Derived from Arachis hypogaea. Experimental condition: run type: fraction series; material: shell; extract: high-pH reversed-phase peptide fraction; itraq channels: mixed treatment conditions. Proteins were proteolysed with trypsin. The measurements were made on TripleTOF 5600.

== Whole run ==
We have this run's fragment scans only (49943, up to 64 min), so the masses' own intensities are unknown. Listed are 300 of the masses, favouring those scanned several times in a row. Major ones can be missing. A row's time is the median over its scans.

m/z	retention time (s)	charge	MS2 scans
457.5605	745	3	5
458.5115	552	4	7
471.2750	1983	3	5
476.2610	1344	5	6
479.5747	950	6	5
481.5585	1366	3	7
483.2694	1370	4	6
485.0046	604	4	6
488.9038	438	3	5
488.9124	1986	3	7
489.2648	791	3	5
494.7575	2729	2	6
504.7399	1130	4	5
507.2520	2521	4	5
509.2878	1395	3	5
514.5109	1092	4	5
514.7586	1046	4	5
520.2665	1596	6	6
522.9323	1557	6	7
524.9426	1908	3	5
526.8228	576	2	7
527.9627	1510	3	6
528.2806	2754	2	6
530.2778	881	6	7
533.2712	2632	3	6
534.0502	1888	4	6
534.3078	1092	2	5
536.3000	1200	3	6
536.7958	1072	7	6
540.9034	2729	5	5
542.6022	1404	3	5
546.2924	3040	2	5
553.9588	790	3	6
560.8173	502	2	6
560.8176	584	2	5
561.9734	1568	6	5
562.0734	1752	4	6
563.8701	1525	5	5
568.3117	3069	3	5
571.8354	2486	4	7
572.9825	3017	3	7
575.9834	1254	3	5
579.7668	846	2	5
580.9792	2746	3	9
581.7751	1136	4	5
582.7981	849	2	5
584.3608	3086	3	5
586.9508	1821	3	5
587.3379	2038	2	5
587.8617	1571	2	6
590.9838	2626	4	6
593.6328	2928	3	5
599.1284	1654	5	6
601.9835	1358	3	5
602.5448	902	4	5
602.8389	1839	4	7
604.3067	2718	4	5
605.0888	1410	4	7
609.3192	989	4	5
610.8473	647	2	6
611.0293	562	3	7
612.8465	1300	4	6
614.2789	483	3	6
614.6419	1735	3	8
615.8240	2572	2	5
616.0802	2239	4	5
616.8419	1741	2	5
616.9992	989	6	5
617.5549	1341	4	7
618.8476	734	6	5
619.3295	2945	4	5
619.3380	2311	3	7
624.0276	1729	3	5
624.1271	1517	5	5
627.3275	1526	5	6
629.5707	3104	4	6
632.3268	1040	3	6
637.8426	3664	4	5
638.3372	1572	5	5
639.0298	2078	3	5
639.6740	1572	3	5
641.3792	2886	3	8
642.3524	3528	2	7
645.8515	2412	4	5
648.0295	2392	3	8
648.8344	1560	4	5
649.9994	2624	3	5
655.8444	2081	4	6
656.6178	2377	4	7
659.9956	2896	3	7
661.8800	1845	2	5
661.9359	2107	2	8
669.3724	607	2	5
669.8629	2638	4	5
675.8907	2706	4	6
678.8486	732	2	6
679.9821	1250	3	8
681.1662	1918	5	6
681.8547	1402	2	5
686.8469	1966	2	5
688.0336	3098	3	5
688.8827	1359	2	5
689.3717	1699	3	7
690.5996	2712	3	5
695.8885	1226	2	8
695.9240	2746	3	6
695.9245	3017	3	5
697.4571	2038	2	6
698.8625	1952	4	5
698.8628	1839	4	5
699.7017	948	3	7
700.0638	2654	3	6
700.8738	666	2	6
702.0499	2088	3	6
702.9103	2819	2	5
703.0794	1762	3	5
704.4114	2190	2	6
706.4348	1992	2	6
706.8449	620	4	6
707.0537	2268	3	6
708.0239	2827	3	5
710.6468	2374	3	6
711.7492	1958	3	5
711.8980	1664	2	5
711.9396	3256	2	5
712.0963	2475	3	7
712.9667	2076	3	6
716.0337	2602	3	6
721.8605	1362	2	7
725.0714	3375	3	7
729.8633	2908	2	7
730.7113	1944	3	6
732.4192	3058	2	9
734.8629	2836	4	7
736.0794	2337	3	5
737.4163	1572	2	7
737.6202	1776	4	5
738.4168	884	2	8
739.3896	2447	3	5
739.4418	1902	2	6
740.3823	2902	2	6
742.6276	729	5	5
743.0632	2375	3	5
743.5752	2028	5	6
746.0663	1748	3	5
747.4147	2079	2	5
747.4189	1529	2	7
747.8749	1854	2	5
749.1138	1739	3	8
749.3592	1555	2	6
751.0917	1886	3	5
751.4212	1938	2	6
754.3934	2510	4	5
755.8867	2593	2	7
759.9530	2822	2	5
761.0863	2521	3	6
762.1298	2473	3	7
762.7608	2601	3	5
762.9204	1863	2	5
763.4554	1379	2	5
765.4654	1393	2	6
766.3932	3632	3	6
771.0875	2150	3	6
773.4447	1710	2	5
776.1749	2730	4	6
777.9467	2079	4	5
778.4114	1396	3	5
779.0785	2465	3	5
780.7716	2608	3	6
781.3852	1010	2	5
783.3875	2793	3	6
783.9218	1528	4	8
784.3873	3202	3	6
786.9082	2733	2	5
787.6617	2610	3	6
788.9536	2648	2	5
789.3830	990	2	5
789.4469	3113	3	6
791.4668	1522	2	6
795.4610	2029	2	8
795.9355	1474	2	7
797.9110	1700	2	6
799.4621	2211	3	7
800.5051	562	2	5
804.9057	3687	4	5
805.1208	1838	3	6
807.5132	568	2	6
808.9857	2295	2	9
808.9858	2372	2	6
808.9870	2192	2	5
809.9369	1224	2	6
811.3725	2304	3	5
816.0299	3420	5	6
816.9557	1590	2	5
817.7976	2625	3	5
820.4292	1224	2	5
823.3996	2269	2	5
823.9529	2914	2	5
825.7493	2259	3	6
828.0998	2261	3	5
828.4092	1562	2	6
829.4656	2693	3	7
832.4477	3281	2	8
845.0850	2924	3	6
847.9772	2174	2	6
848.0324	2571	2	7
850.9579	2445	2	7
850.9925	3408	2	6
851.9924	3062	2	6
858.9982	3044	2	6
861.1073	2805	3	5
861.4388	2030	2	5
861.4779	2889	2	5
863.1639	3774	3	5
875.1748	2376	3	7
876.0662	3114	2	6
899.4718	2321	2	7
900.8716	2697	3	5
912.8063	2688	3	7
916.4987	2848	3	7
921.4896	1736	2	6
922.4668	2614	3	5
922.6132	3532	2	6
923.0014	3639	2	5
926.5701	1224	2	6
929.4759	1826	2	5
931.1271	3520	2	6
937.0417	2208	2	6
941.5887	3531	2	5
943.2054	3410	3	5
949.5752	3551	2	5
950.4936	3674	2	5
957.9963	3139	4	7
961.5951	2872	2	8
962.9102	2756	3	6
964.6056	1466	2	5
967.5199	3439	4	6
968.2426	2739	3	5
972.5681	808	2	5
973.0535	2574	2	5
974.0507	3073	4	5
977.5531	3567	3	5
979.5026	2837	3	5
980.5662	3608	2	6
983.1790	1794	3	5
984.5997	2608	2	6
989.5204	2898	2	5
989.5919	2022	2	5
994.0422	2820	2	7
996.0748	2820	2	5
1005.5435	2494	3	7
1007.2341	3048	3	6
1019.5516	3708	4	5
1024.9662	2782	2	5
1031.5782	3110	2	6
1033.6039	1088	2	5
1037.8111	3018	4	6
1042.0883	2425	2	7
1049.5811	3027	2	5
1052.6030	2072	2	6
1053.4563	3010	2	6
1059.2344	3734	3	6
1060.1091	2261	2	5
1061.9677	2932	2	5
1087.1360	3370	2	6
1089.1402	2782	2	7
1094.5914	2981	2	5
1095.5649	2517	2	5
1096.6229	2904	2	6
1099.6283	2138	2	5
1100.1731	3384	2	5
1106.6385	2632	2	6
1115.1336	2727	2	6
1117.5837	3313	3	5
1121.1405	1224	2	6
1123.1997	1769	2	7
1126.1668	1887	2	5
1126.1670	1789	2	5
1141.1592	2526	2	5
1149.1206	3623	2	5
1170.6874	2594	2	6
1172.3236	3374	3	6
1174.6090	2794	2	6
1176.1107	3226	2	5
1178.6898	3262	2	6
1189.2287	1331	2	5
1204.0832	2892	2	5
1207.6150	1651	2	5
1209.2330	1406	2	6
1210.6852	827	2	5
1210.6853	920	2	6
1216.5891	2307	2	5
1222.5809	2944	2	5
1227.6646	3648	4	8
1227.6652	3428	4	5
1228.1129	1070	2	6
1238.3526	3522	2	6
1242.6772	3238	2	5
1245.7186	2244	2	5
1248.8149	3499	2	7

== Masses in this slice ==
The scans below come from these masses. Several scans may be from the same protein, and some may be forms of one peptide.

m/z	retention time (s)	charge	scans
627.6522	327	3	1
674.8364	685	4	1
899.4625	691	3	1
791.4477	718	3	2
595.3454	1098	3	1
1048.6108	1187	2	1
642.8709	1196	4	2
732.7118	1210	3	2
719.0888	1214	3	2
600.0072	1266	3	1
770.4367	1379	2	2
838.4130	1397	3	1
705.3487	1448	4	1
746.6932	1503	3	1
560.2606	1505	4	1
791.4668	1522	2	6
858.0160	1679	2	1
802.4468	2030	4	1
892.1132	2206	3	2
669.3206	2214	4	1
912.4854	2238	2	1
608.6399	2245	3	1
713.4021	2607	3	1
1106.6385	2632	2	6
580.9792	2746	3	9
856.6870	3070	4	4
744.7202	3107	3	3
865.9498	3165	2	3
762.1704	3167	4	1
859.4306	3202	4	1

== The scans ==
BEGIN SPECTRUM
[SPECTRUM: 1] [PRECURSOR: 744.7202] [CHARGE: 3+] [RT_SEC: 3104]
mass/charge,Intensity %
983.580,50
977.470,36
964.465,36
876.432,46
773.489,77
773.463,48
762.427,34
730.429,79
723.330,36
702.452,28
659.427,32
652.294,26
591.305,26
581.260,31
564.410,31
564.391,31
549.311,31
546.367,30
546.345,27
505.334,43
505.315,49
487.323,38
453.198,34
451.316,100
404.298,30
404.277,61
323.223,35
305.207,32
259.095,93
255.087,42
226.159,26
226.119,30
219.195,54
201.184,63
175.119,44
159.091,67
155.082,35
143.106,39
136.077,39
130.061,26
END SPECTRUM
Best candidate: (itraq8)-GLLNAIDAPNDAVDNFLR 60%
Protein: C2 domain-containing protein (Ahy_B03g063870, A0A444ZYM4), if the peptide is right
Ion assignments: [(175.119, "y1"), (549.311, "y4"), (702.452, "b4"), (773.489, "b5"), (983.580, "b7-H2O")]

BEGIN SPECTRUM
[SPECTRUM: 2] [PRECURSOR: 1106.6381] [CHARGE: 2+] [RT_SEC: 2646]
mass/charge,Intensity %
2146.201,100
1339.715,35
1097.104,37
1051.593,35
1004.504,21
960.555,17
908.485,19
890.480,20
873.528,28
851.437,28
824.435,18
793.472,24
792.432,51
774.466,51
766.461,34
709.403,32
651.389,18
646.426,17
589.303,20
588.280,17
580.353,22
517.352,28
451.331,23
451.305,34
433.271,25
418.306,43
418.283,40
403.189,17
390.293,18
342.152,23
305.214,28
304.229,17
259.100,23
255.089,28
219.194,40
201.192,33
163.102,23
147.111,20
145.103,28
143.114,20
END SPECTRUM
Best candidate: (itraq8)-QDIIVSNSEDK(itraq8)SIR 50%
Protein: Coatomer subunit alpha (Ahy_A09g042704, A0A445BGN3), if the peptide is right
Ion assignments: [(433.271, "b1"), (774.466, "b4"), (873.528, "b5"), (890.480, "y13^2+"), (960.555, "b6"), (1051.593, "y6"), (1339.715, "y9")]

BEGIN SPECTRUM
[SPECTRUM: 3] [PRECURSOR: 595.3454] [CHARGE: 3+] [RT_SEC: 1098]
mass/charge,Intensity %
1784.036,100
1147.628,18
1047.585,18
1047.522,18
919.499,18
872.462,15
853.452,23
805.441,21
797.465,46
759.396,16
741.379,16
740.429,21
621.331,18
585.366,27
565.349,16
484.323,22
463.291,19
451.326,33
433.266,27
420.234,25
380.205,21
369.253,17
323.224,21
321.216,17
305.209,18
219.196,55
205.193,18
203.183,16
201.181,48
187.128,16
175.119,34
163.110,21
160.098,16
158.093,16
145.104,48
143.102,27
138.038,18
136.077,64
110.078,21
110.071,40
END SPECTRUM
Best candidate: (itraq8)-K(itraq8)QNALLEFGR 90%
Protein: Cysteine proteinase inhibitor (Ahy_A08g040602, A0A445C0E0)
Ion assignments: [(158.093, "y1-NH3"), (175.119, "y1"), (621.331, "y5"), (805.441, "y7"), (919.499, "y8")]

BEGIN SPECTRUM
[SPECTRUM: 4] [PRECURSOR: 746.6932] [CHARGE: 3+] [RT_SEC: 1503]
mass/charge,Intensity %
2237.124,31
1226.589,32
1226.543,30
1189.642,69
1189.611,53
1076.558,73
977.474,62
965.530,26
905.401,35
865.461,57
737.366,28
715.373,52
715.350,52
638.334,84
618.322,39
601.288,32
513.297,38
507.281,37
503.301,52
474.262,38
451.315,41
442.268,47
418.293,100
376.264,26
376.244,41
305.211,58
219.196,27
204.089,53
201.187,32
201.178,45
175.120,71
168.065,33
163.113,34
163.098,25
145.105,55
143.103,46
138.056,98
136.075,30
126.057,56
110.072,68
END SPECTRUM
Best candidate: (itraq8)-AMMVQFPSHNAMDEAVR 99%
Protein: Uncharacterized protein (Ahy_A10g047190, A0A445B1Y7)
Ion assignments: [(110.072, "immonium H"), (175.120, "y1"), (305.211, "cleaved tag"), (376.244, "b1"), (474.262, "y4"), (507.281, "b2"), (638.334, "b3"), (715.350, "b10-H2O^2+"), (865.461, "b5"), (905.401, "y8"), (1226.543, "y11")]

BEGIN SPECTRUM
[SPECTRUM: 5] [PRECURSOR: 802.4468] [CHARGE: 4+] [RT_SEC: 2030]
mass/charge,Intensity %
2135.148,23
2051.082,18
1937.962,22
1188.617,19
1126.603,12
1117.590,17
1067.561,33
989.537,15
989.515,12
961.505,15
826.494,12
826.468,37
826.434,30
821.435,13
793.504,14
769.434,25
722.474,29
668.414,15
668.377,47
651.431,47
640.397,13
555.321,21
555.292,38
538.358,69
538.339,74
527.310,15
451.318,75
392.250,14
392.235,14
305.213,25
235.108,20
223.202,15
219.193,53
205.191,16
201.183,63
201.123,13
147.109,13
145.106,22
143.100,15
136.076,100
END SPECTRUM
Best candidate: (itraq8)-SYITGYQASK(itraq8)DDLTVYAALSK(itraq8) 99%
Protein: OCEL domain-containing protein (Ahy_A09g046317, A0A445BPG3)
Ion assignments: [(136.076, "immonium Y"), (201.123, "int. TV"), (235.108, "int. YA"), (305.213, "cleaved tag"), (392.250, "b1"), (451.318, "y1"), (527.310, "a2"), (538.358, "y2"), (640.397, "a3"), (651.431, "y3"), (722.474, "y4"), (769.434, "b4"), (793.504, "y5"), (826.468, "b5"), (989.515, "b6"), (1067.561, "b14-H2O^2+"), (1117.590, "b7"), (1188.617, "b8"), (2051.082, "b13"), (2135.148, "b14-NH3")]

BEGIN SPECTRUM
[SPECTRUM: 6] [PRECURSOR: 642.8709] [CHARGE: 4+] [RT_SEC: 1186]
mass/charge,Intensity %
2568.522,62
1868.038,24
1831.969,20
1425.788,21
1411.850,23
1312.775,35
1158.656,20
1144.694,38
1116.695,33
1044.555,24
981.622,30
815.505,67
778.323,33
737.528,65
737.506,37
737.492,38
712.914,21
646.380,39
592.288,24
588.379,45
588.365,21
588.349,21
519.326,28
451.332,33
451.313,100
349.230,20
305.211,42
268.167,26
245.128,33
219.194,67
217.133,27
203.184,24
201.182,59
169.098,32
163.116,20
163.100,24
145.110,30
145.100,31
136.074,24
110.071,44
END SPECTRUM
Best candidate: (itraq8)-K(itraq8)PFYPAVINDGGLHK(itraq8) 99%
Protein: Peptidase M20 dimerisation domain-containing protein (Ahy_B09g095086, A0A444XDA0)
Ion assignments: [(110.071, "immonium H"), (136.074, "immonium Y"), (305.211, "cleaved tag"), (451.313, "y1"), (588.379, "y2"), (712.914, "y11^2+"), (737.506, "b1"), (815.505, "y5"), (981.622, "b3"), (1044.555, "y7"), (1116.695, "a4"), (1144.694, "b4"), (1312.775, "b6"), (1411.850, "b7"), (1831.969, "y14"), (1868.038, "b12")]

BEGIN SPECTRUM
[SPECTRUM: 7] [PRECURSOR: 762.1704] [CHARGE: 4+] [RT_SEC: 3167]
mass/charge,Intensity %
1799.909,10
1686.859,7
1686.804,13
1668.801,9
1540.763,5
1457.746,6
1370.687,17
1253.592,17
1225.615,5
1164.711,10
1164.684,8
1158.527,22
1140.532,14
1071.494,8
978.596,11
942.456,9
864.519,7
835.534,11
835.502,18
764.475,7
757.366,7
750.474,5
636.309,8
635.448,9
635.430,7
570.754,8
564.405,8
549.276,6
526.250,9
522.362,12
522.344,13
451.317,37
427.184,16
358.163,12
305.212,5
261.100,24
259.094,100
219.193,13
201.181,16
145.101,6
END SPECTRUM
Best candidate: (itraq8)-EDHAANESLVSTQILANIAELAK(itraq8) 99%
Protein: Bet v I/Major latex protein domain-containing protein (Ahy_A03g016107, A0A445E2A1)
Ion assignments: [(305.212, "cleaved tag"), (451.317, "y1"), (522.362, "y2"), (549.276, "b2"), (570.754, "b8-H2O^2+"), (635.448, "y3"), (636.309, "b9^2+"), (757.366, "b4"), (764.475, "y4"), (835.534, "y5"), (942.456, "b6"), (1071.494, "b7"), (1140.532, "b8-H2O"), (1158.527, "b8"), (1253.592, "b9-H2O"), (1370.687, "b10"), (1457.746, "b11"), (1540.763, "b12-H2O"), (1668.801, "b13-H2O"), (1686.804, "b13"), (1799.909, "b14")]

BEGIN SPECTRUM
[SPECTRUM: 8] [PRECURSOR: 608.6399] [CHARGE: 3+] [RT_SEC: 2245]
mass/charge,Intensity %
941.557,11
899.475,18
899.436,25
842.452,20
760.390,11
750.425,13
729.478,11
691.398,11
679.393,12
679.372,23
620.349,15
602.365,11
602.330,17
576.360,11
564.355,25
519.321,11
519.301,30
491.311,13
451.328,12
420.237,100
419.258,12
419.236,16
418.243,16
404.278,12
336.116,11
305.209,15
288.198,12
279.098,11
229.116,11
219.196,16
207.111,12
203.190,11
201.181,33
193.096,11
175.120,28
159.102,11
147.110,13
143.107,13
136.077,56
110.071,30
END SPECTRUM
Best candidate: (itraq8)-DVTASFGYDYILR 99%
Protein: THO complex subunit 2 (Ahy_A03g010777, A0A445DNF9)
Ion assignments: [(136.077, "immonium Y"), (175.120, "y1"), (279.098, "int. YD"), (288.198, "y2"), (420.237, "b1"), (491.311, "a2"), (519.301, "b2"), (564.355, "y4"), (620.349, "b3"), (679.372, "y5"), (691.398, "b4"), (842.452, "y6"), (899.475, "y7")]

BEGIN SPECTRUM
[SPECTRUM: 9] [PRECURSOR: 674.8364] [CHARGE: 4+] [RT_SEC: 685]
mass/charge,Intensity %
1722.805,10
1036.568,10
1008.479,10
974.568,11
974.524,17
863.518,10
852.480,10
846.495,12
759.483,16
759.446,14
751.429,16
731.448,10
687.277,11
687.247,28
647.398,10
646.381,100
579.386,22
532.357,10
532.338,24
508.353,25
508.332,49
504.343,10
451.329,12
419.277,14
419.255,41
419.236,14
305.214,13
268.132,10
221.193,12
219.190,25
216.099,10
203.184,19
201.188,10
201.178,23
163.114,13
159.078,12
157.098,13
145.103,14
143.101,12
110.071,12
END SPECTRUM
Best candidate: (itraq8)-NLNISQPSGSQDDPSTGN(deam)AGK(itraq8) 95%
Protein: Uncharacterized protein (Ahy_A09g042160, A0A445BF05)
Ion assignments: [(159.078, "int. TG"), (216.099, "int. SQ"), (305.214, "cleaved tag"), (419.255, "b1"), (504.343, "a2"), (508.332, "y2"), (532.338, "b2"), (579.386, "y3"), (646.381, "b3"), (751.429, "y5"), (846.495, "b5"), (852.480, "y6"), (974.568, "b6"), (1036.568, "y8"), (1722.805, "y15")]

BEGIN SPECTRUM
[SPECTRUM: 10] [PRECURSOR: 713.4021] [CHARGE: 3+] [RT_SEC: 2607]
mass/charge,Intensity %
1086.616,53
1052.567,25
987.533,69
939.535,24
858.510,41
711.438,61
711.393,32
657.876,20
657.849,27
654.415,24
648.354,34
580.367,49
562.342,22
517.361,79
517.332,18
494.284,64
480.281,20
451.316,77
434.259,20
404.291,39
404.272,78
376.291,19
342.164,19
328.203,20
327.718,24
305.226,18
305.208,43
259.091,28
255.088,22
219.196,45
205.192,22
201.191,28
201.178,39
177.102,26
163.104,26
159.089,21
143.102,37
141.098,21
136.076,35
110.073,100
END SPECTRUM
Best candidate: (itraq8)-VIHGFEVLDLMEK(itraq8) 99%
Protein: Peptidyl-prolyl cis-trans isomerase (Ahy_A02g006221, A0A445E9B6)
Ion assignments: [(110.073, "immonium H"), (327.718, "b3^2+"), (376.291, "a1"), (404.272, "b1"), (451.316, "y1"), (494.284, "b6^2+"), (517.361, "b2"), (562.342, "y2-H2O"), (580.367, "y2"), (654.415, "b3"), (657.876, "b9^2+"), (711.393, "y3"), (711.438, "b4"), (858.510, "b5"), (987.533, "b6"), (1086.616, "b7")]

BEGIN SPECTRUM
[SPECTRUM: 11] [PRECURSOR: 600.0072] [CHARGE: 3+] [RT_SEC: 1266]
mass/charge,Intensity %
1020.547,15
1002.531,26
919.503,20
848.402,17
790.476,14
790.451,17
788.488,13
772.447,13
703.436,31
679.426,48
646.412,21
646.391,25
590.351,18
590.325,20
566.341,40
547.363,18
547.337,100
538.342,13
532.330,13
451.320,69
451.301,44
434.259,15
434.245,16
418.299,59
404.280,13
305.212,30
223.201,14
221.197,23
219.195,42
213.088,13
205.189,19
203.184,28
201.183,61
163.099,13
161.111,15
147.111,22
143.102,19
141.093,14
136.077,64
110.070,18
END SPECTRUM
Best candidate: (itraq8)-LEVGSETVIDK(itraq8) 99%
Protein: Hydroxymethylglutaryl-CoA synthase (Ahy_B05g079165, A0A444Z990)
Ion assignments: [(305.212, "cleaved tag"), (418.299, "b1"), (451.320, "y1"), (547.337, "b2"), (566.341, "y2"), (646.412, "b3"), (679.426, "y3"), (703.436, "b4"), (772.447, "b5-H2O"), (790.451, "b5"), (919.503, "b6"), (1002.531, "b7-H2O"), (1020.547, "b7")]

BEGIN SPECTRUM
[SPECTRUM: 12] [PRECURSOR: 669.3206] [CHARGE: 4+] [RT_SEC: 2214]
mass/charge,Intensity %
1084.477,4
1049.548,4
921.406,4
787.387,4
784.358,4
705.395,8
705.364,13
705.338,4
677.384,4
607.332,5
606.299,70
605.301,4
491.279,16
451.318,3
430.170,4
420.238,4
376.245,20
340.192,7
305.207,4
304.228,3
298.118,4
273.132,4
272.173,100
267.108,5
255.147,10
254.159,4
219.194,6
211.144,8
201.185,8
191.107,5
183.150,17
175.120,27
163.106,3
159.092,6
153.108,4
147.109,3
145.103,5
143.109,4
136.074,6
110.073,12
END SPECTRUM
Best candidate: (itraq8)-ADDVPIEWEEHYVGTEIDPR 90%
Protein: a variant or close relative of Isocitrate dehydrogenase [NAD] catalytic subunit 5 (Ahy_A09g046387, A0A445BPN2)
Ion assignments: [(110.073, "immonium H"), (136.074, "immonium Y"), (159.092, "immonium W"), (175.120, "y1"), (183.150, "int. PI-CO"), (211.144, "int. PI"), (254.159, "y2-H2O"), (255.147, "y2-NH3"), (267.108, "int. EH"), (272.173, "y2"), (376.245, "b1"), (430.170, "int. EHY"), (491.279, "b2"), (606.299, "b3"), (705.364, "b4"), (787.387, "y7")]

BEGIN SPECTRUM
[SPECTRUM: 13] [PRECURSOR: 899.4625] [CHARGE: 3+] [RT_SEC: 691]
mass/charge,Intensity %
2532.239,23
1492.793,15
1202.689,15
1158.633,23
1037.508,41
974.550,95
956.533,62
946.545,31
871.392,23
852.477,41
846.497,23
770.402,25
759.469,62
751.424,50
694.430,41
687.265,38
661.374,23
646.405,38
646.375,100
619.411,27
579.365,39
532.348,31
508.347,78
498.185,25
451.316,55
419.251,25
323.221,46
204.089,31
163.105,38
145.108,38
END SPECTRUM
Same neutral mass as scan 9, in a different charge state and at about the same time. The peaks in common include scan 9's b1, b2, b3, b5, b6, y5 and y6.
Best candidate: (itraq8)-NLNISQPSGSQDDPSTGN(deam)AGK(itraq8) 90%
Protein: Uncharacterized protein (Ahy_A09g042160, A0A445BF05)
Ion assignments: [(419.251, "b1"), (451.316, "y1"), (508.347, "y2"), (532.348, "b2"), (646.375, "b3"), (751.424, "y5"), (759.469, "b4"), (846.497, "b5"), (852.477, "y6"), (956.533, "b6-H2O"), (974.550, "b6"), (1158.633, "b8")]

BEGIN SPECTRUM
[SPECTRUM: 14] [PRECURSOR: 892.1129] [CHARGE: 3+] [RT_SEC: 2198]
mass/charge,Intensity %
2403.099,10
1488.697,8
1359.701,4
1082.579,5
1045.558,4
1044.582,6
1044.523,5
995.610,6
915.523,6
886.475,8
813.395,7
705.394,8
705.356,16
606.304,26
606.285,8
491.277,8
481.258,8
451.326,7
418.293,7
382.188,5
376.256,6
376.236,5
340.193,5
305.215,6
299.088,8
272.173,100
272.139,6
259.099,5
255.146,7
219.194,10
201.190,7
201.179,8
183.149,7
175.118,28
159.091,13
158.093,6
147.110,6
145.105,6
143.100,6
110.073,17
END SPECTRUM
The same neutral mass as scan 12, in a different charge state and at about the same time. The peaks in common include that scan's b2, b3, y1 and y2.
Best candidate: (itraq8)-ADDVPIEWEEHYVGTEIDPR 99%
Protein: a variant or close relative of Isocitrate dehydrogenase [NAD] catalytic subunit 5 (Ahy_A09g046387, A0A445BPN2)
Ion assignments: [(110.073, "immonium H"), (158.093, "y1-NH3"), (159.091, "immonium W"), (175.118, "y1"), (255.146, "y2-NH3"), (272.173, "y2"), (305.215, "cleaved tag"), (376.256, "b1"), (491.277, "b2"), (606.304, "b3"), (813.395, "b11^2+"), (886.475, "y8"), (915.523, "b6"), (1359.701, "b9"), (1488.697, "b10"), (2403.099, "b18")]

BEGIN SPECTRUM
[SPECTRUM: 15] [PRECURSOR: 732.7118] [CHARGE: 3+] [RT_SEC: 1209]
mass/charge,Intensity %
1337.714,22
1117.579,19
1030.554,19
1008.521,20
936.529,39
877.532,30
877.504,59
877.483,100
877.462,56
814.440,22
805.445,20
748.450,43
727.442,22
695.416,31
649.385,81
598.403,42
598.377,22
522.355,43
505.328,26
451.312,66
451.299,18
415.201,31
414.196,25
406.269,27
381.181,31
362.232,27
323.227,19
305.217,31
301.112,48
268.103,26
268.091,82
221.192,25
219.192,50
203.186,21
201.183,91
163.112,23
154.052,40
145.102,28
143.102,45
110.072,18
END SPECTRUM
Best candidate: (itraq8)-TVSGVEMASSESEFK(itraq8) 99%
Protein: a variant or close relative of Uncharacterized protein (Ahy_A09g042160, A0A445BF05)
Ion assignments: [(451.312, "y1"), (505.328, "b2"), (598.377, "y2"), (649.385, "b4"), (727.442, "y3"), (748.450, "b5"), (877.483, "b6"), (1008.521, "b7"), (1030.554, "y6"), (1117.579, "y7")]

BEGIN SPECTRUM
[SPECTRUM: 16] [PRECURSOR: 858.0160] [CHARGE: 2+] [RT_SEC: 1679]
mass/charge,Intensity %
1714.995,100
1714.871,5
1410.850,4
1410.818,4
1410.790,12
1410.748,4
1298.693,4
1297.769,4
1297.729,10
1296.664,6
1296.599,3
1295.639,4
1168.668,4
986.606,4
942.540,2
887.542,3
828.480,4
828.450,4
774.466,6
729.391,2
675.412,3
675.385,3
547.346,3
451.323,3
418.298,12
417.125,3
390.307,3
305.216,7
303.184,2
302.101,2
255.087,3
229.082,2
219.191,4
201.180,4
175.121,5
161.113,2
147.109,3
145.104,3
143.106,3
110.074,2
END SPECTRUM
Best candidate: (itraq8)-IEQVIVGQAAVQR 99%
Protein: Peptidase M20 dimerisation domain-containing protein (Ahy_B09g095086, A0A444XDA0)
Ion assignments: [(175.121, "y1"), (390.307, "a1"), (418.298, "b1"), (547.346, "b2"), (675.385, "b3"), (729.391, "y7"), (774.466, "b4"), (828.480, "y8"), (887.542, "b5"), (986.606, "b6"), (1168.668, "y11"), (1297.729, "y12")]

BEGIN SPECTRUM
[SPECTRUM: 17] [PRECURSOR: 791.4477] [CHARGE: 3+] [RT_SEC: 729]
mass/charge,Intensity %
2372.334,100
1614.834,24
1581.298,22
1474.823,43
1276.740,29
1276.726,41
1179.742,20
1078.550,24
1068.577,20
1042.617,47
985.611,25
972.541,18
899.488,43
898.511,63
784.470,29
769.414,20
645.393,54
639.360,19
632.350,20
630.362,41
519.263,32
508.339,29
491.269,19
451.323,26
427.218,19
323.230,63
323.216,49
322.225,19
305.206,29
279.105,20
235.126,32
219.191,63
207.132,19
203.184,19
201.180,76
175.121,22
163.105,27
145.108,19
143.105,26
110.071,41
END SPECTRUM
Best candidate: (itraq8)-Q(-nh3)LTPGNPTPHGGGLIHGK(itraq8) 20%; (itraq8)-QLTPGN(-nh3)PTPHGGGLIHGK(itraq8) 15%
These differ only in where the modification sits.
Protein: Uncharacterized protein (Ahy_B05g074259, A0A444YYC7), if the peptide is right
Ion assignments, taking the likeliest candidate: [(110.071, "immonium H"), (451.323, "y1"), (508.339, "y2"), (519.263, "int. PHGGGL"), (630.362, "y10-NH3^2+"), (645.393, "y3"), (898.511, "b6"), (985.611, "y7"), (1042.617, "y8"), (1276.740, "y10"), (1474.823, "y12"), (1614.834, "b14"), (2372.334, "prec")]

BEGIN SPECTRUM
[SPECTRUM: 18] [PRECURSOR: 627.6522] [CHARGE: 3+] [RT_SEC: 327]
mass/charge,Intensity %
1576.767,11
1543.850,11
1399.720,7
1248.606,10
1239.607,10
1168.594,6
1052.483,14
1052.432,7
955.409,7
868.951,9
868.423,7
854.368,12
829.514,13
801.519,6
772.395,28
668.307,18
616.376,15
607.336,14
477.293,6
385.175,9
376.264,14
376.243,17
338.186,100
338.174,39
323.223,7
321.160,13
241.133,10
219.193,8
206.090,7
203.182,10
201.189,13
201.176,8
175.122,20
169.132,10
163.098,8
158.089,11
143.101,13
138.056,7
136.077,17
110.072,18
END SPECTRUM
Best candidate: (itraq8)-ATRPVPTADNTDYR 99%
Protein: Amine oxidase (Ahy_A01g000871, A0A445ELD2)
Ion assignments: [(136.077, "immonium Y"), (175.122, "y1"), (321.160, "y2-NH3"), (338.186, "y2"), (376.243, "b1"), (385.175, "int. PTAD"), (477.293, "b2"), (607.336, "b9^2+"), (616.376, "b3-NH3"), (668.307, "y5"), (772.395, "b12^2+"), (829.514, "b5"), (854.368, "y7"), (955.409, "y8"), (1052.483, "y9"), (1248.606, "y11")]

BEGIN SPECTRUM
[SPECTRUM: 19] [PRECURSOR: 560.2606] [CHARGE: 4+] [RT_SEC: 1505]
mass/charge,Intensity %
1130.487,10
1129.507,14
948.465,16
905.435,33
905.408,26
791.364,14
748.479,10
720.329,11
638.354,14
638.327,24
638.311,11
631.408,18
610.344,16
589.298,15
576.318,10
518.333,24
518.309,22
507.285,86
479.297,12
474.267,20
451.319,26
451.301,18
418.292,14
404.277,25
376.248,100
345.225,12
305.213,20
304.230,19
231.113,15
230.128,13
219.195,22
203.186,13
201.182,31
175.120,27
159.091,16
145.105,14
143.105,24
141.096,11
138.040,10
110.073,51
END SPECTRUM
Same neutral mass as scan 4, in a different charge state and at about the same time. Shared peaks include scan 4's b1, b2, b3, y1, y4 and y8.
Best candidate: (itraq8)-AMMVQFPSHNAMDEAVR 99%
Protein: Uncharacterized protein (Ahy_A10g047190, A0A445B1Y7)
Ion assignments: [(110.073, "immonium H"), (175.120, "y1"), (231.113, "int. MV"), (305.213, "cleaved tag"), (345.225, "y3"), (376.248, "b1"), (474.267, "y4"), (479.297, "a2"), (507.285, "b2"), (589.298, "y5"), (610.344, "a3"), (638.327, "b3"), (720.329, "y6"), (791.364, "y7"), (905.408, "y8"), (1129.507, "y10")]

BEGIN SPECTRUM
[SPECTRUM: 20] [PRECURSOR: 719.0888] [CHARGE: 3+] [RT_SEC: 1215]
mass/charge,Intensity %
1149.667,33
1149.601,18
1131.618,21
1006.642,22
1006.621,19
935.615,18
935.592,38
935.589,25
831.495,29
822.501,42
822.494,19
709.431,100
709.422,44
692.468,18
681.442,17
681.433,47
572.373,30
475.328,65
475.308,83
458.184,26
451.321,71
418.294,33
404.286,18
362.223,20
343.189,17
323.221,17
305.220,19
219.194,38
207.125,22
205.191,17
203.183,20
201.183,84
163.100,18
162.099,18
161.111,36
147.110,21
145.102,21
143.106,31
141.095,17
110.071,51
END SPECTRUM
Best candidate: (itraq8)-LGPHLLAPTGSDLQK(itraq8) 99%
Protein: Isopenicillin N synthase-like Fe(2+) 2OG dioxygenase domain-containing protein (Ahy_A08g040688, A0A445BZZ1)
Ion assignments: [(110.071, "immonium H"), (418.294, "b1"), (451.321, "y1"), (572.373, "b3"), (681.433, "a4"), (692.468, "y3"), (709.431, "b4"), (822.501, "b5"), (935.592, "b6"), (1006.642, "b7"), (1131.618, "y8-H2O")]

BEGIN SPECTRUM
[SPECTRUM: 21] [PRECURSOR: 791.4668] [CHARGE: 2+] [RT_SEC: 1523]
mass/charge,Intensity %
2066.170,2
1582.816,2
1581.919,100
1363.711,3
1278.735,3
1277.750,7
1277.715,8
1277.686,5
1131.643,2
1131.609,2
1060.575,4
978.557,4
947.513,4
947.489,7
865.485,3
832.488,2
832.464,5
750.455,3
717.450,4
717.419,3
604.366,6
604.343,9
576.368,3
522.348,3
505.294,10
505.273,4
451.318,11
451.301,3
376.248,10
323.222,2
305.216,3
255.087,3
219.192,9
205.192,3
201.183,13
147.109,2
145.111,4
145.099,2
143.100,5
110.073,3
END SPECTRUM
Best candidate: (itraq8)-AEVIDDLAK(itraq8) 99%
Protein: Cysteine proteinase inhibitor (Ahy_A08g040602, A0A445C0E0)
Ion assignments: [(376.248, "b1"), (451.318, "y1"), (505.294, "b2"), (522.348, "y2"), (576.368, "a3"), (604.366, "b3"), (717.450, "b4"), (750.455, "y4"), (832.464, "b5"), (865.485, "y5"), (947.489, "b6"), (978.557, "y6"), (1060.575, "b7"), (1131.609, "b8"), (1581.919, "prec")]

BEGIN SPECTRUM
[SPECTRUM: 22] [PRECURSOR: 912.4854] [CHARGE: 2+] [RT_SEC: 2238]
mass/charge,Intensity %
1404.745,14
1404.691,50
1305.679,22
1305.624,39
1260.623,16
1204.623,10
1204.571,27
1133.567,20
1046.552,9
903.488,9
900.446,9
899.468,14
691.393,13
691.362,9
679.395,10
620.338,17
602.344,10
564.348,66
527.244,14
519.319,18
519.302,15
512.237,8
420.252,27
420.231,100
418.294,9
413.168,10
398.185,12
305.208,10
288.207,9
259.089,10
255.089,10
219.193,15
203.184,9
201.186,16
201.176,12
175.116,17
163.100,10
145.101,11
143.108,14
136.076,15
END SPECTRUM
Same neutral mass as scan 8, in a different charge state and at about the same time. Recurring here: scan 8's b1, b2, b4, y1, y4 and y7.
Best candidate: (itraq8)-DVTASFGYDYILR 99%
Protein: THO complex subunit 2 (Ahy_A03g010777, A0A445DNF9)
Ion assignments: [(136.076, "immonium Y"), (175.116, "y1"), (288.207, "y2"), (420.231, "b1"), (519.302, "b2"), (564.348, "y4"), (602.344, "b3-H2O"), (691.393, "b4"), (899.468, "y7"), (903.488, "prec-H2O^2+"), (1133.567, "y9"), (1204.623, "y10"), (1260.623, "b9"), (1305.624, "y11"), (1404.691, "y12")]

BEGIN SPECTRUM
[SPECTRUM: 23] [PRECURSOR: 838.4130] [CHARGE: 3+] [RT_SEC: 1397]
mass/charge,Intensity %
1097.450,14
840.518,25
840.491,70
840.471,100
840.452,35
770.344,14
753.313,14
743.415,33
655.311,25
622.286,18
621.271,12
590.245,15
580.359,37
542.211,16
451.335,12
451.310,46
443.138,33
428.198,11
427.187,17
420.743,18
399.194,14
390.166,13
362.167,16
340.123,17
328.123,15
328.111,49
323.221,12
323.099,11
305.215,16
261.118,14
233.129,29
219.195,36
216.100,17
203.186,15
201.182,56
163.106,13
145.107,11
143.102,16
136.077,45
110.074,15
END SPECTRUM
Best candidate: NNQQGIDPDDVYSQVPYEK(itraq8) 90%
Protein: Leucine aminopeptidase (Ahy_B09g099503, A0A444XUU8)
Ion assignments: [(136.077, "immonium Y"), (328.111, "int. DPD"), (340.123, "b3-NH3"), (390.166, "int. PYE"), (420.743, "y4^2+"), (443.138, "int. DPDD"), (451.310, "y1"), (580.359, "y2"), (590.245, "int. PDDVY"), (655.311, "b6"), (743.415, "y3"), (753.313, "b7-NH3"), (770.344, "b7"), (840.471, "y4"), (1097.450, "b10")]

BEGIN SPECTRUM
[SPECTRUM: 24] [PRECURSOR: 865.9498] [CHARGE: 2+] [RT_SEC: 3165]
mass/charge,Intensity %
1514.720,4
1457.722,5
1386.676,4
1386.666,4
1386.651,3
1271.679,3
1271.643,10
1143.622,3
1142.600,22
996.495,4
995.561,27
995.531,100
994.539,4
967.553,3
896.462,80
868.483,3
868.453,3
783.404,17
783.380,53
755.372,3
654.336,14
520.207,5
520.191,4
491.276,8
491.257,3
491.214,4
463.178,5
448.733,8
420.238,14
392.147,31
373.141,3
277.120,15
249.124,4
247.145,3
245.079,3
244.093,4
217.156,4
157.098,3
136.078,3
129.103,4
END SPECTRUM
Best candidate: (itraq8)-DAYELVFEDAGVV 99%
Protein: Uncharacterized protein (Ahy_A05g023774, A0A445D4G8)
Ion assignments: [(129.103, "int. GV-CO"), (136.078, "immonium Y"), (157.098, "int. GV"), (217.156, "y2"), (244.093, "int. DAG"), (247.145, "int. VF"), (249.124, "int. FE-CO"), (277.120, "int. FE"), (392.147, "int. FED"), (420.238, "b1"), (463.178, "int. FEDA"), (491.214, "int. VFED"), (491.276, "b2"), (654.336, "b3"), (783.380, "b4"), (896.462, "b5"), (995.531, "b6"), (1142.600, "b7"), (1271.643, "b8"), (1386.676, "b9"), (1457.722, "b10"), (1514.720, "b11")]

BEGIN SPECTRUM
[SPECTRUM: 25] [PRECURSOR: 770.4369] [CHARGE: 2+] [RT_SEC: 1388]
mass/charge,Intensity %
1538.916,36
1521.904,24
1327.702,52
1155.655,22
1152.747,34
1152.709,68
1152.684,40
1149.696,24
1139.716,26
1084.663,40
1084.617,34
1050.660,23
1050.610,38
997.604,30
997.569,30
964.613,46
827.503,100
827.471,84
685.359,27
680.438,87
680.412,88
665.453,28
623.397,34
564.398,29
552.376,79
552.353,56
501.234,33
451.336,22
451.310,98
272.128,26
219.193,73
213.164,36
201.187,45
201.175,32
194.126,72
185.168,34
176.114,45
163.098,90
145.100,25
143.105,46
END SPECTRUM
Best candidate: LVGDASGLFGATK(itraq8) 99%
Protein: Leucine-rich repeat-containing N-terminal plant-type domain-containing protein (Ahy_A06g026677, A0A445CLA4)
Ion assignments: [(185.168, "a2"), (213.164, "b2"), (451.310, "y1"), (552.376, "y2"), (623.397, "y3"), (680.412, "y4"), (827.503, "y5"), (997.604, "y7"), (1084.617, "y8"), (1155.655, "y9"), (1327.702, "y11")]

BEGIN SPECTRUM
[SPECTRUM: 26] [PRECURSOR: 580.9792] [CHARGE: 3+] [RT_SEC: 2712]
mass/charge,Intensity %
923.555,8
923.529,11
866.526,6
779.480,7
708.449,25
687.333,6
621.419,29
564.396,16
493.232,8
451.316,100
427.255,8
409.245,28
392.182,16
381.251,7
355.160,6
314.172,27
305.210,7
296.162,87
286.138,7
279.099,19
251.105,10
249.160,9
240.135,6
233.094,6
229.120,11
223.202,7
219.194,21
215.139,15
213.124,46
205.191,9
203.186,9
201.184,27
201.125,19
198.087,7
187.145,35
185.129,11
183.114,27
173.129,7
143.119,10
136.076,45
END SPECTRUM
Best candidate: (ac)-AVTLYDLGSASGLK(itraq8) 99%
Protein: OCEL domain-containing protein (Ahy_A09g046317, A0A445BPG3)
Ion assignments: [(136.076, "immonium Y"), (173.129, "int. VT-CO"), (183.114, "int. VT-H2O"), (185.129, "a2"), (187.145, "int. TL-CO"), (201.125, "int. VT"), (213.124, "b2"), (215.139, "int. TL"), (229.120, "int. DL"), (279.099, "int. YD"), (286.138, "int. DLG"), (296.162, "b3-H2O"), (305.210, "cleaved tag"), (314.172, "b3"), (381.251, "y5-H2O^2+"), (392.182, "int. LYD"), (409.245, "b4-H2O"), (427.255, "b4"), (451.316, "y1"), (564.396, "y2"), (621.419, "y3"), (687.333, "b6-H2O"), (708.449, "y4"), (779.480, "y5"), (866.526, "y6"), (923.555, "y7")]

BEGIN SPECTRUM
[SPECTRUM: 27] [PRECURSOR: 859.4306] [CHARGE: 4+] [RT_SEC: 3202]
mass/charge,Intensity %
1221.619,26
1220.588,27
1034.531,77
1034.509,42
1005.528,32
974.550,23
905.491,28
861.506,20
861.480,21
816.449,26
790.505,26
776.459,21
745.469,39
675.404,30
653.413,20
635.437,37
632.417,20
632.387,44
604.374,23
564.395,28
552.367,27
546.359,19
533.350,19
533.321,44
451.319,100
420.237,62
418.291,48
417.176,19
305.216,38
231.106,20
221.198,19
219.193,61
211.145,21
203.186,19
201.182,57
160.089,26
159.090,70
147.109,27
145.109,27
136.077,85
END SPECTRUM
Best candidate: (itraq8)-LQETEEWLYEDGYDETELAYTTK(itraq8) 90%
Protein: Heat shock 70 kDa protein (Ahy_A01g004742, A0A445EWY8)
Ion assignments: [(136.077, "immonium Y"), (159.090, "immonium W"), (418.291, "b1"), (451.319, "y1"), (546.359, "b2"), (552.367, "y2"), (653.413, "y3"), (675.404, "b3"), (776.459, "b4"), (905.491, "b5"), (1034.531, "b6"), (1220.588, "b7")]

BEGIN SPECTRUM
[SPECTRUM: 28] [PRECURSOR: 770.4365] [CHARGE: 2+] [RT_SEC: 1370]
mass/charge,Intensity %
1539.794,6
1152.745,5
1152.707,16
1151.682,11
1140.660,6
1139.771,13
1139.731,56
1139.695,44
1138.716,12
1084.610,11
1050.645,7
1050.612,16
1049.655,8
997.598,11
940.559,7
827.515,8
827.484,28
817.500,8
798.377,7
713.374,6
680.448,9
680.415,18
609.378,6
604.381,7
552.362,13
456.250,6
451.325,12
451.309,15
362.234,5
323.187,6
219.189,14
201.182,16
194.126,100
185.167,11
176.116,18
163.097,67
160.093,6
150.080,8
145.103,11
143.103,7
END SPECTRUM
The same precursor as scan 25 and at about the same time. The peaks in common include scan 25's y4, y5, y7 and y8.
Best candidate: LVGDASGLFGATK(itraq8) 99%
Protein: Leucine-rich repeat-containing N-terminal plant-type domain-containing protein (Ahy_A06g026677, A0A445CLA4)
Ion assignments: [(185.167, "a2"), (451.325, "y1"), (456.250, "b5"), (552.362, "y2"), (680.415, "y4"), (713.374, "b8"), (827.484, "y5"), (940.559, "y6"), (997.598, "y7"), (1084.610, "y8")]

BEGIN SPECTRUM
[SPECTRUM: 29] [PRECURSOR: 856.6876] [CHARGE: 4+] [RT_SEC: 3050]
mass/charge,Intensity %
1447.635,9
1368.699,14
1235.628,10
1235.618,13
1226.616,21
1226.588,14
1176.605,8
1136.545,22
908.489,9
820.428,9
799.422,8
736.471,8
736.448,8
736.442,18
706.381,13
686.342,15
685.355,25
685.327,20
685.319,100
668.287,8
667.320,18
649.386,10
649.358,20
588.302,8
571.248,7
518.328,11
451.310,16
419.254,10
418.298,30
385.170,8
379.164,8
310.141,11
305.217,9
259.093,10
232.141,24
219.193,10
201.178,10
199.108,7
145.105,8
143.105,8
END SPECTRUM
Best candidate: (itraq8)-NVMPGVESGIMSSVSFDSLELSDPTSK(itraq8) as its M+2 isotope 60%
Protein: ATP-dependent RNA helicase (Ahy_A10g047963, A0A445B3Y5), if the peptide is right
Ion assignments: [(419.254, "b1"), (451.310, "y1"), (518.328, "b2"), (649.358, "b3"), (736.448, "y4")]

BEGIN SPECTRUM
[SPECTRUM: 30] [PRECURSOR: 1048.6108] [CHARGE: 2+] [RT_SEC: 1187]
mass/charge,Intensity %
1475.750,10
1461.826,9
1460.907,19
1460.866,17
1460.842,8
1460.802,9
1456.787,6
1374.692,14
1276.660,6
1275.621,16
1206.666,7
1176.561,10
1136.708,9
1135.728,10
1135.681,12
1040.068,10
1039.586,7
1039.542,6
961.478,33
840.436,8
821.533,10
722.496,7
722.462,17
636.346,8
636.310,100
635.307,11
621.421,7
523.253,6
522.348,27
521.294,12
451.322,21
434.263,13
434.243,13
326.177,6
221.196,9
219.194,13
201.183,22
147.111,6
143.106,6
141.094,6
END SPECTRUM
Best candidate: (itraq8)-ESDPLDSQVVTVAK(itraq8) 99%
Protein: Peptidase M20 dimerisation domain-containing protein (Ahy_B09g095086, A0A444XDA0)
Ion assignments: [(434.263, "b1"), (451.322, "y1"), (521.294, "b2"), (522.348, "y2"), (621.421, "y3"), (636.310, "b3"), (722.462, "y4"), (821.533, "y5"), (961.478, "b6"), (1039.586, "prec-H2O^2+"), (1040.068, "prec-NH3^2+"), (1135.681, "y8"), (1176.561, "b8"), (1275.621, "b9"), (1374.692, "b10"), (1460.866, "y11"), (1475.750, "b11")]

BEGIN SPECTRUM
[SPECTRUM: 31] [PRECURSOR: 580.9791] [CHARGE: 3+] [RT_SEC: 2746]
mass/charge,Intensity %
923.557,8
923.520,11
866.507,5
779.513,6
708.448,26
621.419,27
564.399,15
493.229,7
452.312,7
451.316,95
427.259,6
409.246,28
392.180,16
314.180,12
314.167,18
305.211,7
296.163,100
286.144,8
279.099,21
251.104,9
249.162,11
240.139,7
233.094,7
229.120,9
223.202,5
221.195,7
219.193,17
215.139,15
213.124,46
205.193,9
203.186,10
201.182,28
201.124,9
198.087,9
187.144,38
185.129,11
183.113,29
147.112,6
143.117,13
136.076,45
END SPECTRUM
The same precursor as scan 26. Shared peaks include that scan's b2, b3, b4, y1, y2, y3, y4 and y7.
Best candidate: (ac)-AVTLYDLGSASGLK(itraq8) 99%
Protein: OCEL domain-containing protein (Ahy_A09g046317, A0A445BPG3)
Ion assignments: [(136.076, "immonium Y"), (183.113, "int. VT-H2O"), (185.129, "a2"), (187.144, "int. TL-CO"), (201.124, "int. VT"), (213.124, "b2"), (215.139, "int. TL"), (251.104, "int. YD-CO"), (279.099, "int. YD"), (296.163, "b3-H2O"), (305.211, "cleaved tag"), (314.167, "b3"), (392.180, "int. LYD"), (409.246, "b4-H2O"), (427.259, "b4"), (451.316, "y1"), (493.229, "int. TLYD"), (564.399, "y2"), (621.419, "y3"), (708.448, "y4"), (923.557, "y7")]

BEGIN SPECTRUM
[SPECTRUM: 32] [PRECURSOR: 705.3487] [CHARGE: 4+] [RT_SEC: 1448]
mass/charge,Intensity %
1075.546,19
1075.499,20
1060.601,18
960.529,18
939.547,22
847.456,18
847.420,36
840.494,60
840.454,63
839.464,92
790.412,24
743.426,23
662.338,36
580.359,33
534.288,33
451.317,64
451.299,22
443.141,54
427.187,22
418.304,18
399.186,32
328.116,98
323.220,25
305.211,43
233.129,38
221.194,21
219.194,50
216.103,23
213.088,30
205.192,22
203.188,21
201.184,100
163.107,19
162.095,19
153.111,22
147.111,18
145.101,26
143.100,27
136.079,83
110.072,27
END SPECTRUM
Compared with scan 23, this peptide measures about 305.15 Da heavier. Recurring here: that scan's y1, y2 and y3.
Best candidate: (itraq8)-NN(deam)QQGIDPDDVYSQVPYEK(itraq8) 55%; (itraq8)-N(deam)NQQGIDPDDVYSQVPYEK(itraq8) 40%
These differ only in where the modification sits.
Protein: Leucine aminopeptidase (Ahy_B09g099503, A0A444XUU8)
Ion assignments, taking the likeliest candidate: [(136.079, "immonium Y"), (305.211, "cleaved tag"), (328.116, "int. DPD"), (427.187, "int. PDDV"), (443.141, "int. DPDD"), (451.317, "y1"), (534.288, "b2"), (580.359, "y2"), (662.338, "b3"), (743.426, "y3"), (790.412, "b4"), (847.420, "b5"), (939.547, "y5"), (1075.546, "b7")]

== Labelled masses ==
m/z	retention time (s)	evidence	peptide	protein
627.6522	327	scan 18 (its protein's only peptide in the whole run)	(itraq8)-ATRPVPTADNTDYR	Amine oxidase (A0A445ELD2) (rests on one peptide)
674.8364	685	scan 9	(itraq8)-NLNISQPSGSQDDPSTGN(deam)AGK(itraq8)	Uncharacterized protein (A0A445BF05)
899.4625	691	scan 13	(itraq8)-NLNISQPSGSQDDPSTGN(deam)AGK(itraq8)	Uncharacterized protein (A0A445BF05)
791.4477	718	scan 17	(itraq8)-Q(-nh3)LTPGNPTPHGGGLIHGK(itraq8) (only a guess)	Uncharacterized protein (A0A444YYC7), if the peptide is right
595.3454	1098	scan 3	(itraq8)-K(itraq8)QNALLEFGR	Cysteine proteinase inhibitor (A0A445C0E0)
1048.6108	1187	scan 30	(itraq8)-ESDPLDSQVVTVAK(itraq8)	Peptidase M20 dimerisation domain-containing protein (A0A444XDA0)
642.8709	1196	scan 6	(itraq8)-K(itraq8)PFYPAVINDGGLHK(itraq8)	Peptidase M20 dimerisation domain-containing protein (A0A444XDA0)
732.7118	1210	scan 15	(itraq8)-TVSGVEMASSESEFK(itraq8)	a variant or close relative of Uncharacterized protein (A0A445BF05)
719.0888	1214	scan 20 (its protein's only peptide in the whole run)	(itraq8)-LGPHLLAPTGSDLQK(itraq8)	Isopenicillin N synthase-like Fe(2+) 2OG dioxygenase domain-containing protein (A0A445BZZ1) (rests on one peptide)
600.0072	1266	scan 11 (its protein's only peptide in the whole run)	(itraq8)-LEVGSETVIDK(itraq8)	Hydroxymethylglutaryl-CoA synthase (A0A444Z990) (rests on one peptide)
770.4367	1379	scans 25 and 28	LVGDASGLFGATK(itraq8)	Leucine-rich repeat-containing N-terminal plant-type domain-containing protein (A0A445CLA4)
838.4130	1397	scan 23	NNQQGIDPDDVYSQVPYEK(itraq8)	Leucine aminopeptidase (A0A444XUU8)
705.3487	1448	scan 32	(itraq8)-NN(deam)QQGIDPDDVYSQVPYEK(itraq8) (site uncertain)	Leucine aminopeptidase (A0A444XUU8)
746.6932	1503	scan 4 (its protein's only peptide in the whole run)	(itraq8)-AMMVQFPSHNAMDEAVR	Uncharacterized protein (A0A445B1Y7) (rests on one peptide)
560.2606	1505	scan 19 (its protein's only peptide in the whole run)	(itraq8)-AMMVQFPSHNAMDEAVR	Uncharacterized protein (A0A445B1Y7) (rests on one peptide)
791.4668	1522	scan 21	(itraq8)-AEVIDDLAK(itraq8)	Cysteine proteinase inhibitor (A0A445C0E0)
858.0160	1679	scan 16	(itraq8)-IEQVIVGQAAVQR	Peptidase M20 dimerisation domain-containing protein (A0A444XDA0)
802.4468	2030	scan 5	(itraq8)-SYITGYQASK(itraq8)DDLTVYAALSK(itraq8)	OCEL domain-containing protein (A0A445BPG3)
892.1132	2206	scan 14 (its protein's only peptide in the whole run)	(itraq8)-ADDVPIEWEEHYVGTEIDPR	a variant or close relative of Isocitrate dehydrogenase [NAD] catalytic subunit 5 (A0A445BPN2) (rests on one peptide)
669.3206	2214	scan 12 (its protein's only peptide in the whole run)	(itraq8)-ADDVPIEWEEHYVGTEIDPR	a variant or close relative of Isocitrate dehydrogenase [NAD] catalytic subunit 5 (A0A445BPN2) (rests on one peptide)
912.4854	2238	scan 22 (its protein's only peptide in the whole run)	(itraq8)-DVTASFGYDYILR	THO complex subunit 2 (A0A445DNF9) (rests on one peptide)
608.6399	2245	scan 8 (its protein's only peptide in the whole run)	(itraq8)-DVTASFGYDYILR	THO complex subunit 2 (A0A445DNF9) (rests on one peptide)
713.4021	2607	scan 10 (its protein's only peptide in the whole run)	(itraq8)-VIHGFEVLDLMEK(itraq8)	Peptidyl-prolyl cis-trans isomerase (A0A445E9B6) (rests on one peptide)
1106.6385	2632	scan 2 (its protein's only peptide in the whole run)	(itraq8)-QDIIVSNSEDK(itraq8)SIR (uncertain)	Coatomer subunit alpha (A0A445BGN3), if the peptide is right (rests on one peptide)
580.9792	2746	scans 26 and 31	(ac)-AVTLYDLGSASGLK(itraq8)	OCEL domain-containing protein (A0A445BPG3)
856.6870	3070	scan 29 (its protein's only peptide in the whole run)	(itraq8)-NVMPGVESGIMSSVSFDSLELSDPTSK(itraq8) as its M+2 isotope (uncertain)	ATP-dependent RNA helicase (A0A445B3Y5), if the peptide is right (rests on one peptide)
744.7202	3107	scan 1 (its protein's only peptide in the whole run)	(itraq8)-GLLNAIDAPNDAVDNFLR (uncertain)	C2 domain-containing protein (A0A444ZYM4), if the peptide is right (rests on one peptide)
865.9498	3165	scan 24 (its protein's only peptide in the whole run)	(itraq8)-DAYELVFEDAGVV	Uncharacterized protein (A0A445D4G8) (rests on one peptide)
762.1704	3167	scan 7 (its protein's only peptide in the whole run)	(itraq8)-EDHAANESLVSTQILANIAELAK(itraq8)	Bet v I/Major latex protein domain-containing protein (A0A445E2A1) (rests on one peptide)
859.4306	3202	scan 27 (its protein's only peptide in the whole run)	(itraq8)-LQETEEWLYEDGYDETELAYTTK(itraq8)	Heat shock 70 kDa protein (A0A445EWY8) (rests on one peptide)

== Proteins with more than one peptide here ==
- Scans 3 and 21: 2 peptides of Cysteine proteinase inhibitor (Ahy_A08g040602, A0A445C0E0). These scans cover residues 74-83 and 196-204 of its 242 residues.
- Scans 5, 26 and 31: 2 peptides of OCEL domain-containing protein (Ahy_A09g046317, A0A445BPG3). These scans cover residues 1949-1962 and 1972-1992 of its 2172 residues.
- Scans 6, 16 and 30: 3 peptides of Peptidase M20 dimerisation domain-containing protein (Ahy_B09g095086, A0A444XDA0). These scans cover residues 291-304, 339-351 and 363-377 of its 476 residues.
- Scans 9, 13 and 15: 2 peptides of Uncharacterized protein (Ahy_A09g042160, A0A445BF05) or of its close relatives.